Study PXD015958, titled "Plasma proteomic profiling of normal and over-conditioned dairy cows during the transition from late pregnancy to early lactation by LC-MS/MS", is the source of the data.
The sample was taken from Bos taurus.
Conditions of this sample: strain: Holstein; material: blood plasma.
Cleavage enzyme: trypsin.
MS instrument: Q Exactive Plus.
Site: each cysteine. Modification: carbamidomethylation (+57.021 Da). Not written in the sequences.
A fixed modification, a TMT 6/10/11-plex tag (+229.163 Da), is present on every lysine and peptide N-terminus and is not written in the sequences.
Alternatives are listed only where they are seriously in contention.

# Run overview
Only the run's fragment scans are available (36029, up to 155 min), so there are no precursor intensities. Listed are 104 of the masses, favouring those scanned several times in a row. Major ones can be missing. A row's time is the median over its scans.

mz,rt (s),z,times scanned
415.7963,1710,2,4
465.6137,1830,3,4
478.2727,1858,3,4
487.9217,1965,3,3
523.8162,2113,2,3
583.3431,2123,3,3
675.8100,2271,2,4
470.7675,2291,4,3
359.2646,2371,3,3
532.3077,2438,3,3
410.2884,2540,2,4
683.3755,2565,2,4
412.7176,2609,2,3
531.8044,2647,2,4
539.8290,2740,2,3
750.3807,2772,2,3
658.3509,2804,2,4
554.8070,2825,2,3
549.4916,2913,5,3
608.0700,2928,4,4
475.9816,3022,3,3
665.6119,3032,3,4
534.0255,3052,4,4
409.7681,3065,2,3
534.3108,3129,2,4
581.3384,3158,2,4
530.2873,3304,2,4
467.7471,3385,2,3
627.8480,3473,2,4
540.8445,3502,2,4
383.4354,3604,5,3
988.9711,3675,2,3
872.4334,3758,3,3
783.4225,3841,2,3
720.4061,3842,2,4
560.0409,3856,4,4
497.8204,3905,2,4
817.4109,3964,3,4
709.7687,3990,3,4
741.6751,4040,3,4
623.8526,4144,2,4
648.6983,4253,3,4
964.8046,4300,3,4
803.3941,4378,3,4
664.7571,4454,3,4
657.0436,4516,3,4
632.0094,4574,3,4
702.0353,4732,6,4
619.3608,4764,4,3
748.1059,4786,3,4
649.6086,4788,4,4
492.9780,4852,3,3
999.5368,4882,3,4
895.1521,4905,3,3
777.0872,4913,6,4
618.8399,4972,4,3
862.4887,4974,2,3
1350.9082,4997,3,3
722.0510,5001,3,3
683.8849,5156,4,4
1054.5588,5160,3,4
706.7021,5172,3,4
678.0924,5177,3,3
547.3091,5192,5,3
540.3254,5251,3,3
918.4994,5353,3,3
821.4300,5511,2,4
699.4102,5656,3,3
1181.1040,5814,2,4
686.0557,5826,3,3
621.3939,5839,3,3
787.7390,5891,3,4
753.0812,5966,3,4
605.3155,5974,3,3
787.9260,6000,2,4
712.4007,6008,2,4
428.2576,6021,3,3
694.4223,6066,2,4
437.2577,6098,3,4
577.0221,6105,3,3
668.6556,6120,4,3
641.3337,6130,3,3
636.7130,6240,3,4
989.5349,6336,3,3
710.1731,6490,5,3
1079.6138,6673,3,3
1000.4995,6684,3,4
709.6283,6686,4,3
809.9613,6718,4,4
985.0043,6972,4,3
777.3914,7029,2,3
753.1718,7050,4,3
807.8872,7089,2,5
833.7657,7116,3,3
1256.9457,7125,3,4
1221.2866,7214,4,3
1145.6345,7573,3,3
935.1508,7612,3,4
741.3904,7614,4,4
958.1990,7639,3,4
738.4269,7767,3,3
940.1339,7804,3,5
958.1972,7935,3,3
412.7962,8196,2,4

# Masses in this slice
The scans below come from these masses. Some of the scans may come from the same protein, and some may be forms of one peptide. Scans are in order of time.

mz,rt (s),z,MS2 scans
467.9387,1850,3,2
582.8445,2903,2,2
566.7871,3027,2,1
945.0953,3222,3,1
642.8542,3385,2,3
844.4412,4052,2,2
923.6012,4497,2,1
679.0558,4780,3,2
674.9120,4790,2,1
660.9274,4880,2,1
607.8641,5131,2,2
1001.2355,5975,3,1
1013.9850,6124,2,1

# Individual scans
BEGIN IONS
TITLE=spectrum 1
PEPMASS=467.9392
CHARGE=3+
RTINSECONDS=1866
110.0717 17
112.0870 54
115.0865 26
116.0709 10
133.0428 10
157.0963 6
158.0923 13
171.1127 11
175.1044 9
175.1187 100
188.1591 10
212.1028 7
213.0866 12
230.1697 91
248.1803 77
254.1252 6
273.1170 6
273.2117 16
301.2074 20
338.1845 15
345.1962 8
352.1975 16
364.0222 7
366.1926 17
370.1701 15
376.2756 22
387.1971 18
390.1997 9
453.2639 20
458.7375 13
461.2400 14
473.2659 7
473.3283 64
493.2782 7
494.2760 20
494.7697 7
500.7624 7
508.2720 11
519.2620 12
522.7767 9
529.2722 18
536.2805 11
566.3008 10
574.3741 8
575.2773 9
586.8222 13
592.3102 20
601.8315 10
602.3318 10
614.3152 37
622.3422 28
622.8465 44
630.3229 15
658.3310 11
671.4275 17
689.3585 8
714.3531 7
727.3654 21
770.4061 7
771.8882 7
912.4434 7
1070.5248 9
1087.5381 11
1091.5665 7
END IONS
Sequence: ACNRPTPK
Confidence in the match: 0.99
Alternatives: none in contention
Protein: Complement factor properdin (CFP, Q17QC8)
Marked peaks: imm R-NH3 112.09; imm C(cam) 133.04; cleaved tag 230.17; a(1)+ 273.21; b(1)+ 301.21; b(4)++ 366.19; y(1)+ 376.28; b(2)+ 461.24; y(2)+ 473.33; y(3)+ 574.37; b(3)+ 575.28; y(4)+ 671.43; b(4)-NH3+ 714.35; b(6)-NH3+ 912.44

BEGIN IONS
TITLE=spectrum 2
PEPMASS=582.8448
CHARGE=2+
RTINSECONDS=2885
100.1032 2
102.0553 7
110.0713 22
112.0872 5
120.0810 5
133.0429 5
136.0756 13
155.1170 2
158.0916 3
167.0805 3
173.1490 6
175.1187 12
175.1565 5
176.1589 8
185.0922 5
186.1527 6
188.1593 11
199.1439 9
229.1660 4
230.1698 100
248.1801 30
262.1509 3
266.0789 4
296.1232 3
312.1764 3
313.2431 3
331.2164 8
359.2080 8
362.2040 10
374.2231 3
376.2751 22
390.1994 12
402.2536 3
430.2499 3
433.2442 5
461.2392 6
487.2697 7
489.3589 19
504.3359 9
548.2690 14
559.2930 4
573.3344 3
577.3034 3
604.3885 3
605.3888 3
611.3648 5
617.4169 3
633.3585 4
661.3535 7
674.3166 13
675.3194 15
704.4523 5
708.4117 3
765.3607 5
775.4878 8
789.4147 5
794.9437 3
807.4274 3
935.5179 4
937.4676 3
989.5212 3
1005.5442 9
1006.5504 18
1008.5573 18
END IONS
Sequence: TGCIGAK
Confidence in the match: 0.30
Alternatives: another sequence or form, probability 0.70
Protein: Large ribosomal subunit protein uL5 (RPL11, Q3T087), if the peptide is right
Marked peaks: imm C(cam) 133.04; cleaved tag 230.17; b(1)+ 331.22; y(1)+ 376.28; y(3)+ 504.34; b(3)+ 548.27; y(4)+ 617.42; a(4)+ 633.36; b(4)+ 661.35; b(6)+ 789.41

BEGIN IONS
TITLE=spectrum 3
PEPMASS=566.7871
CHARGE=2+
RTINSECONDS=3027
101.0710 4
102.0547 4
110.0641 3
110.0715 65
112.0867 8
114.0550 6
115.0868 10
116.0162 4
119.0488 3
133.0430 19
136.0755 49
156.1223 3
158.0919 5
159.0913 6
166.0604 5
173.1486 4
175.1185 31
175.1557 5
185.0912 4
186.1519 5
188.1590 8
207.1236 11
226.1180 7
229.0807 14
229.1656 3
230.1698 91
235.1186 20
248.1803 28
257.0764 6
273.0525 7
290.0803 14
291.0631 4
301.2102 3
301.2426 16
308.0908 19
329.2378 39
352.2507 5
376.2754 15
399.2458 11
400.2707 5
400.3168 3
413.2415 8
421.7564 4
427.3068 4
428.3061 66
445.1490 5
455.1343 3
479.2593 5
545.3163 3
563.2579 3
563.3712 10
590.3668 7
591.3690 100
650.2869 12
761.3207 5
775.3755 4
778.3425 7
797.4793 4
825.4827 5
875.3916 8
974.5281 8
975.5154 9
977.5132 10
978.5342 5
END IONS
Sequence: VVYPHCE
Confidence in the match: 0.90
Alternatives: none in contention
Protein: Sushi domain-containing protein (LOC519737, A0A3Q1LSC6)
Marked peaks: imm E 102.05; imm H 110.07; imm C(cam) 133.04; imm Y 136.08; internal-PH-CO 207.12; cleaved tag 230.17; internal-PH 235.12; y(2)-H2O+ 290.08; a(1)+ 301.24; y(2)+ 308.09; b(1)+ 329.24; b(5)++ 413.24; b(2)+ 428.31; y(3)+ 445.15; a(3)+ 563.37; b(3)+ 591.37; b(5)+ 825.48

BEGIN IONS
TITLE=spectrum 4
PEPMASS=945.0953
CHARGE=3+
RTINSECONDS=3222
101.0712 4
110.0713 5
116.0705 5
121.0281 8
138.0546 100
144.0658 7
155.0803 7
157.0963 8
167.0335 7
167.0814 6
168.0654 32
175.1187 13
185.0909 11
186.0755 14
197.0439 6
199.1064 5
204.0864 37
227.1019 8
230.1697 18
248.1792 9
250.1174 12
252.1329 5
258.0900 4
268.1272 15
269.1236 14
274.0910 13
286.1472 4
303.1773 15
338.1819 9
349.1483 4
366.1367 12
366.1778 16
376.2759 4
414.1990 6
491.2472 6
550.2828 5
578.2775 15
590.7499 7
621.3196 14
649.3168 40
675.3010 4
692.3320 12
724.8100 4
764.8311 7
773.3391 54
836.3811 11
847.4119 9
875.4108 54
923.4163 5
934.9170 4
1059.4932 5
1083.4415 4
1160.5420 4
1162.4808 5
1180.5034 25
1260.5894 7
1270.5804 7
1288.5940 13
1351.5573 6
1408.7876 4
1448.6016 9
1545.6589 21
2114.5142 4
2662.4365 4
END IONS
Sequence: TCSAPEPSTQPPGNPCSGSPYEQR
Confidence in the match: 0.99
Alternatives: none in contention
Protein: Complement factor properdin (CFP, Q17QC8)
Marked peaks: imm Q 101.07; internal-PG 155.08; internal-PS-CO 157.10; internal-PS-H2O 167.08; y(1)+ 175.12; internal-PS 185.09; internal-PE-CO 199.11; internal-PE 227.10; cleaved tag 230.17; internal-PPG 252.13; internal-PC 258.09; internal-PGN 269.12; y(2)-NH3+ 286.15; y(2)+ 303.18; internal-PPGN 366.18; y(3)-H2O+ 414.20; b(2)+ 491.25; a(3)+ 550.28; b(3)+ 578.28; y(10)++ 590.75; a(4)+ 621.32; b(4)+ 649.32; y(5)-NH3+ 675.30; y(5)+ 692.33; y(13)++ 724.81; y(14)-NH3++ 764.83; y(14)++ 773.34; y(7)+ 836.38; a(6)+ 847.41; b(6)+ 875.41; y(8)+ 923.42; b(8)+ 1059.49; y(9)+ 1083.44; b(9)+ 1160.54; y(10)-H2O+ 1162.48; y(10)+ 1180.50; b(10)-H2O+ 1270.58; b(10)+ 1288.59; y(12)+ 1351.56; y(13)+ 1448.60; y(14)+ 1545.66

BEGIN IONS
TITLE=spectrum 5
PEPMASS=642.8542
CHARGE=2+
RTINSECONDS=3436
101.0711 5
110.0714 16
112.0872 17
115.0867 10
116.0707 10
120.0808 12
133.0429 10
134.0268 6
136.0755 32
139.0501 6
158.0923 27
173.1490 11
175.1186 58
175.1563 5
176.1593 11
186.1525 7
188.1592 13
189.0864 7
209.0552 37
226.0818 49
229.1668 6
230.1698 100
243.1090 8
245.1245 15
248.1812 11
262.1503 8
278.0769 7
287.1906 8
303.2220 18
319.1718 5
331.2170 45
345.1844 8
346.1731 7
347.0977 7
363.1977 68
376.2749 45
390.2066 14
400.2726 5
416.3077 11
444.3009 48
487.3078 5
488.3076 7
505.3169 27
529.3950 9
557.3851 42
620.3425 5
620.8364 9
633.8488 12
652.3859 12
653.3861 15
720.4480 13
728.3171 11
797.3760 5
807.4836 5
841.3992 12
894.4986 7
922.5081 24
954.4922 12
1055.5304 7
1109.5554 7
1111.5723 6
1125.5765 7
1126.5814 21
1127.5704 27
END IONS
Sequence: TLIYSDTSR
Confidence in the match: 0.75
Alternatives: another sequence or form, probability 0.25
Marked peaks: imm R-NH3 112.09; imm Y 136.08; y(1)-NH3+ 158.09; y(1)+ 175.12; internal-TS 189.09; cleaved tag 230.17; y(2)-NH3+ 245.12; y(2)+ 262.15; a(1)+ 303.22; b(1)+ 331.22; y(3)-H2O+ 345.18; y(3)-NH3+ 346.17; y(3)+ 363.20; a(2)+ 416.31; b(2)+ 444.30; a(3)+ 529.40; b(3)+ 557.39; prec-H2O++ 633.85; b(4)+ 720.45; y(6)+ 728.32; b(5)+ 807.48; y(7)+ 841.40; b(6)+ 922.51; y(8)+ 954.49

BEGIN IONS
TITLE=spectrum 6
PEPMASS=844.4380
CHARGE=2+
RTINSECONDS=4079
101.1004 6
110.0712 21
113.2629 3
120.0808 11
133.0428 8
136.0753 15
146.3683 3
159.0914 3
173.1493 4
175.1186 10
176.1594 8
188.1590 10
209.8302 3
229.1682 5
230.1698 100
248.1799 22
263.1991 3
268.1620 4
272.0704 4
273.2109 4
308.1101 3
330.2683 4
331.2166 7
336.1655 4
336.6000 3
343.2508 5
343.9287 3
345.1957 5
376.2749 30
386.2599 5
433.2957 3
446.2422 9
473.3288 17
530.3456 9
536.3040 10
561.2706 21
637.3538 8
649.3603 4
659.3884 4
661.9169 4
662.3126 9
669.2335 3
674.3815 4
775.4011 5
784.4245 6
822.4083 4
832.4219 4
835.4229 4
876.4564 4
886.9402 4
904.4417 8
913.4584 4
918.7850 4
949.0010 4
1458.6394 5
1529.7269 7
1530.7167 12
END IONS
Sequence: TDDTIEFTCK
Confidence in the match: 0.99
Alternatives: none in contention
Protein: Sushi domain-containing protein (LOC519737, A0A3Q1LSC6)
Marked peaks: imm F 120.08; imm C(cam) 133.04; cleaved tag 230.17; b(1)+ 331.22; y(1)+ 376.27; b(2)+ 446.24; y(2)+ 536.30; b(3)+ 561.27; y(3)+ 637.35; b(4)+ 662.31; b(5)+ 775.40; y(4)+ 784.42; prec-H2O++ 835.42; b(6)+ 904.44; y(5)+ 913.46

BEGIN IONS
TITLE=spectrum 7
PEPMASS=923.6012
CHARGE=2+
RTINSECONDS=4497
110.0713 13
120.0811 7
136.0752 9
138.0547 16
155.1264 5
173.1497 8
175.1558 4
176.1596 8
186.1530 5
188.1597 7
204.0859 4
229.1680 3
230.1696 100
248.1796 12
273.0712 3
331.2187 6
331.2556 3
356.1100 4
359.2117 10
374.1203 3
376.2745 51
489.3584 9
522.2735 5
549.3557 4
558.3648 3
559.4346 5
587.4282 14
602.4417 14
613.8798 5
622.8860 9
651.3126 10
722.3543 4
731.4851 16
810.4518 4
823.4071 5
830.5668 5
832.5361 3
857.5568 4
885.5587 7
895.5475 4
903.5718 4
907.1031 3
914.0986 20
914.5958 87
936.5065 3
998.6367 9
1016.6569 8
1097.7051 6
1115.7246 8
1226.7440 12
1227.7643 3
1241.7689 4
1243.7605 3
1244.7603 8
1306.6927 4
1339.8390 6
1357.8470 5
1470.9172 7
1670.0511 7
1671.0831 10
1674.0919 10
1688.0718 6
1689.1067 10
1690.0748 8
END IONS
Sequence: LRKCVELLK
Confidence in the match: 0.95
Alternatives: none in contention
Protein: MGC143209 protein (OTULINL, A6QLS5)
Marked peaks: cleaved tag 230.17; y(1)+ 376.27; y(2)+ 489.36; b(5)-H2O++ 549.36; b(5)++ 558.36; y(3)+ 602.44; b(6)-H2O++ 613.88; b(6)++ 622.89; y(4)+ 731.49; y(5)+ 830.57; prec-H2O++ 914.60; b(4)-H2O+ 998.64; b(4)+ 1016.66; b(5)-H2O+ 1097.71; b(5)+ 1115.72; b(6)-H2O+ 1226.74; b(6)+ 1244.76; b(7)-H2O+ 1339.84; b(7)+ 1357.85; b(8)+ 1470.92

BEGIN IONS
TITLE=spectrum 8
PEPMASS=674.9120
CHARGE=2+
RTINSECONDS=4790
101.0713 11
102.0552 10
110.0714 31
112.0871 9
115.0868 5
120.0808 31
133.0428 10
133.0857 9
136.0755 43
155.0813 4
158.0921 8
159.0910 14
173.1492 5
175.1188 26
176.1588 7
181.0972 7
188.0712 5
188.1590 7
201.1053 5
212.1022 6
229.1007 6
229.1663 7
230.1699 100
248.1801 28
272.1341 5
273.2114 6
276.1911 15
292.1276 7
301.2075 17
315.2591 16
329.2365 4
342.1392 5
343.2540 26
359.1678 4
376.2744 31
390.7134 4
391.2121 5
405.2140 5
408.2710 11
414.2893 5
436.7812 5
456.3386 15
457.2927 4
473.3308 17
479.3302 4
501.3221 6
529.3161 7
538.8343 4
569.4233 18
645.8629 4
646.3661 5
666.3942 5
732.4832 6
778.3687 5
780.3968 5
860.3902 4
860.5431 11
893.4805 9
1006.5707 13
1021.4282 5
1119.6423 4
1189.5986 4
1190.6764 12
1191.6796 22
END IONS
Sequence: LLIYQISNR
Confidence in the match: 0.99
Alternatives: none in contention
Protein: a variant or close relative of IGK protein (IGK, Q05B55)
Marked peaks: imm Q 101.07; imm R-NH3 112.09; imm Y 136.08; y(1)-NH3+ 158.09; y(1)+ 175.12; cleaved tag 230.17; y(2)-NH3+ 272.13; a(1)+ 315.26; b(1)+ 343.25; y(3)-NH3+ 359.17; internal-IYQ 405.21; b(2)+ 456.34; b(3)+ 569.42; prec-NH3++ 666.39; b(4)+ 732.48; y(6)+ 780.40; b(5)+ 860.54; y(7)+ 893.48; y(8)+ 1006.57

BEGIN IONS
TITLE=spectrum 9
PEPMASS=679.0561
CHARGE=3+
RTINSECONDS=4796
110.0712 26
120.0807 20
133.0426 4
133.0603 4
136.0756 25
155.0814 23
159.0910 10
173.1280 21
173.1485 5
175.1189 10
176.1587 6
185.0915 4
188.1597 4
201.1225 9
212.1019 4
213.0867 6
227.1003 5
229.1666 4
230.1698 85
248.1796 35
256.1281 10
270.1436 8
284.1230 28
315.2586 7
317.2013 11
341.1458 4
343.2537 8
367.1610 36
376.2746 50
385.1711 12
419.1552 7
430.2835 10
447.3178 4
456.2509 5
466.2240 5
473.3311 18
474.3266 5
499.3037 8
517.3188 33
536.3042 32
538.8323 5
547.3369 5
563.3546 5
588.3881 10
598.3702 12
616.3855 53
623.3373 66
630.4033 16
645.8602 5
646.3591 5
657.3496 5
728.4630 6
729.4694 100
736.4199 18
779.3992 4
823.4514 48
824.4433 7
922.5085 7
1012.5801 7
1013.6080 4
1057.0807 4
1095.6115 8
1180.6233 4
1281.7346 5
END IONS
Sequence: SLSVIPGETVSISCK
Confidence in the match: 0.99
Alternatives: none in contention
Protein: a variant or close relative of IGK protein (IGK, Q05B55)
Marked peaks: imm C(cam) 133.04; internal-PG 155.08; internal-LS-CO 173.13; internal-LS 201.12; cleaved tag 230.17; internal-PGE 284.12; b(1)+ 317.20; y(1)+ 376.27; internal-PGET 385.17; b(2)+ 430.28; b(3)-H2O+ 499.30; b(3)+ 517.32; y(2)+ 536.30; a(4)+ 588.39; b(4)-H2O+ 598.37; b(4)+ 616.39; y(3)+ 623.34; b(5)+ 729.47; y(4)+ 736.42; y(5)+ 823.45; b(8)+ 1012.58; b(9)-H2O+ 1095.61

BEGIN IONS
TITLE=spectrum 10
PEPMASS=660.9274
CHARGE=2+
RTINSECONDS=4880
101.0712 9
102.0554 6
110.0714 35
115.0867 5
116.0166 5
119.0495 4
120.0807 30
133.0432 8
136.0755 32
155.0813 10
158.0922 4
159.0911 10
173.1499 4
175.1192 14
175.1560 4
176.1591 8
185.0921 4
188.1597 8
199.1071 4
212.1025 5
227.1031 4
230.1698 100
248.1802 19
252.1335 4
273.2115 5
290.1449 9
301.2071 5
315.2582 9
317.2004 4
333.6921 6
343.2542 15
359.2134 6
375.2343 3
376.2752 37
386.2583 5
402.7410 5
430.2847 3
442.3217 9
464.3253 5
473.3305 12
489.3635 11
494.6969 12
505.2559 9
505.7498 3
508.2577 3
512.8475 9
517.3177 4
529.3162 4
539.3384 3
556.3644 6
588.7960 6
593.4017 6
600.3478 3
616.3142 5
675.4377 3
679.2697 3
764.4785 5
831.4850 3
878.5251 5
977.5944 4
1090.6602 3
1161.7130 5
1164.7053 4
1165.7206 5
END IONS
Sequence: LVNFQLK at M+1
Confidence in the match: 0.95
Alternatives: none in contention
Protein: Carboxypeptidase N catalytic chain (CPN1, Q2KJ83)
Marked peaks: imm Q 101.07; imm F 120.08; cleaved tag 230.17; a(1)+ 315.26; b(1)+ 343.25; y(1)+ 376.28; b(2)+ 442.32; y(2)+ 489.36; b(3)-NH3+ 539.34; b(3)+ 556.36; y(4)+ 764.48; b(5)+ 831.49; y(5)+ 878.53; y(6)+ 977.59

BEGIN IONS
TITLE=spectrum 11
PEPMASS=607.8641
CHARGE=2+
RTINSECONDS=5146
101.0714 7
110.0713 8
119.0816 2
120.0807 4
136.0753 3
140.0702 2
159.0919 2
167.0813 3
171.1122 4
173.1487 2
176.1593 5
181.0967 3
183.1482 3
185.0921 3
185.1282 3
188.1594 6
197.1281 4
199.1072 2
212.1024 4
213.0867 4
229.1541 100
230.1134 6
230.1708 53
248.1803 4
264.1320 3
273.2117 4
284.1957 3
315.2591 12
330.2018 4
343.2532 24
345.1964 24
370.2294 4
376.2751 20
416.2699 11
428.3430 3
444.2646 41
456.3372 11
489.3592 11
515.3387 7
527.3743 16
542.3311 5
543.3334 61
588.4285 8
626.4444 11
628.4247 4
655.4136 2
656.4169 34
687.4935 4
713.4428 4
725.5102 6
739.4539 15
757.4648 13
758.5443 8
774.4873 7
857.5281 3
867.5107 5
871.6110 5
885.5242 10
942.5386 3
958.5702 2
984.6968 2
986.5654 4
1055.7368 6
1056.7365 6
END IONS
Sequence: DVVLTQTPL
Confidence in the match: 0.99
Alternatives: none in contention
Protein: IGK protein (IGK, Q05B55)
Marked peaks: imm Q 101.07; internal-TP-CO 171.11; internal-TP-H2O 181.10; internal-TP 199.11; internal-TQ-H2O 212.10; y(2)+ 229.15; internal-TQ 230.11; cleaved tag 230.17; y(3)+ 330.20; b(1)+ 345.20; a(2)+ 416.27; b(2)+ 444.26; a(3)+ 515.34; b(3)+ 543.33; a(4)+ 628.42; b(4)+ 656.42; b(5)-H2O+ 739.45; b(5)+ 757.46; a(6)+ 857.53; b(6)-H2O+ 867.51; b(6)+ 885.52; a(7)+ 958.57; b(7)+ 986.57

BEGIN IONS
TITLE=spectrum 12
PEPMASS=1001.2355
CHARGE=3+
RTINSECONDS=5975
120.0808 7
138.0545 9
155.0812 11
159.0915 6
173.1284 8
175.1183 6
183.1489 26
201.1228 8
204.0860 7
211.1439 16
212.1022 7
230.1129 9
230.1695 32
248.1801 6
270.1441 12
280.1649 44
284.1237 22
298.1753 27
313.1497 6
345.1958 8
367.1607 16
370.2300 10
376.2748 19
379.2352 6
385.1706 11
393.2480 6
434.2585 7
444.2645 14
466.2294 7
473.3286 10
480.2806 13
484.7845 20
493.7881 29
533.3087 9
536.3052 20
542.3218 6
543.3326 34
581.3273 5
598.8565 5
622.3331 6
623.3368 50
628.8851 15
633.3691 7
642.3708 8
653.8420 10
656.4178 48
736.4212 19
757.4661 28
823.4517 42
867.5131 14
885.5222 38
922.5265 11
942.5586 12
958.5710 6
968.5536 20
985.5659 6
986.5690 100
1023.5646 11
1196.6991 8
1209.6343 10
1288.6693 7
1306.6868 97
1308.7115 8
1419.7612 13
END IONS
Compared with scan 9, the neutral mass is about 966.54 Da heavier. Recurring here: scan 9's y(1)+, y(2)+, y(3)+, y(4)+ and y(5)+.
Sequence: DVVLTQTPLSLSVIPGETVSISCK
Confidence in the match: 0.99
Alternatives: none in contention
Protein: a variant or close relative of IGK protein (IGK, Q05B55)
Marked peaks: internal-PG 155.08; internal-LS-CO 173.13; internal-PL-CO 183.15; internal-LS 201.12; internal-PL 211.14; internal-TQ-H2O 212.10; internal-TQ 230.11; cleaved tag 230.17; internal-PLS-H2O 280.16; internal-PGE 284.12; internal-PLS 298.18; b(1)+ 345.20; y(1)+ 376.27; internal-PGET 385.17; b(2)+ 444.26; y(2)+ 536.31; b(3)+ 543.33; y(3)+ 623.34; y(10)++ 653.84; b(4)+ 656.42; y(4)+ 736.42; b(5)+ 757.47; y(5)+ 823.45; b(6)-H2O+ 867.51; b(6)+ 885.52; y(6)+ 922.53; a(7)+ 958.57; b(7)-H2O+ 968.55; b(7)+ 986.57; y(7)+ 1023.56; b(9)+ 1196.70; y(9)+ 1209.63; y(10)-H2O+ 1288.67; y(10)+ 1306.69; y(11)+ 1419.76

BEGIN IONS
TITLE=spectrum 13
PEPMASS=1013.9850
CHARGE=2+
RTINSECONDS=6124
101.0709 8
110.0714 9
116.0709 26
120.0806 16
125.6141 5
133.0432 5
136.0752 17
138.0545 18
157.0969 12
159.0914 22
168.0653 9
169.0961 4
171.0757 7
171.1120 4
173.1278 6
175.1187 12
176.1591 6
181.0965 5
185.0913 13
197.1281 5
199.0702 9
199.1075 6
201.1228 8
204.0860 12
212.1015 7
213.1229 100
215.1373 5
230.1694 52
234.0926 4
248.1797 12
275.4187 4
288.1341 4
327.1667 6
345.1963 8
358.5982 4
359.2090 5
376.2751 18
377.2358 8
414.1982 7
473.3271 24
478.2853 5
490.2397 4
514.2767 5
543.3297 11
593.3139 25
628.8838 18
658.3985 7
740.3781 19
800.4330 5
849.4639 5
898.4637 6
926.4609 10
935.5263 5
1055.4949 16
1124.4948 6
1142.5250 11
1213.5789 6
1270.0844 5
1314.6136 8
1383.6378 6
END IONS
Sequence: FTDFWESATSPTQSPP
Confidence in the match: 0.99
Alternatives: none in contention
Protein: Apolipoprotein C-III (APOC3, P19035)
Marked peaks: imm Q 101.07; y(1)+ 116.07; imm F 120.08; imm W 159.09; y(2)+ 213.12; cleaved tag 230.17; internal-PTQ 327.17; b(1)+ 377.24; internal-SPTQ 414.20; b(2)+ 478.29; b(3)+ 593.31; b(4)+ 740.38; a(5)+ 898.46; b(5)+ 926.46; b(6)+ 1055.49; b(7)+ 1142.53; b(8)+ 1213.58; b(9)+ 1314.61; b(10)-H2O+ 1383.64

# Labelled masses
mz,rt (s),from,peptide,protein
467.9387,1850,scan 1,ACNRPTPK,CFP
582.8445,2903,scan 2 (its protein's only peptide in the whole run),TGCIGAK (only a guess),"RPL11, if the peptide is right (rests on one peptide)"
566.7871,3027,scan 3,VVYPHCE,Sushi domain-containing protein (A0A3Q1LSC6)
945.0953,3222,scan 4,TCSAPEPSTQPPGNPCSGSPYEQR,CFP
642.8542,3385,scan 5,TLIYSDTSR (uncertain),-
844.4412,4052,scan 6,TDDTIEFTCK,Sushi domain-containing protein (A0A3Q1LSC6)
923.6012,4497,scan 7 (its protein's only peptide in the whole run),LRKCVELLK,OTULINL (rests on one peptide)
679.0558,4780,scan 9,SLSVIPGETVSISCK,a variant or close relative of IGK
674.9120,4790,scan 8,LLIYQISNR,a variant or close relative of IGK
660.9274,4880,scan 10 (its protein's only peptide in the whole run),LVNFQLK at M+1,CPN1 (rests on one peptide)
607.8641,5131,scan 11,DVVLTQTPL,IGK
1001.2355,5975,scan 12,DVVLTQTPLSLSVIPGETVSISCK,a variant or close relative of IGK
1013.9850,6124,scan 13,FTDFWESATSPTQSPP,APOC3

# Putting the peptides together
- Scans 1 and 4: 2 peptides of Complement factor properdin (CFP, Q17QC8). These scans cover residues 162-169 and 223-246 of its 464 residues.
- Scans 3 and 6: 2 peptides of Sushi domain-containing protein (LOC519737, A0A3Q1LSC6). These scans cover residues 242-251 and 272-278 of its 278 residues.
- Scans 8, 9, 11 and 12: 4 peptides of IGK protein (IGK, Q05B55) or of its close relatives.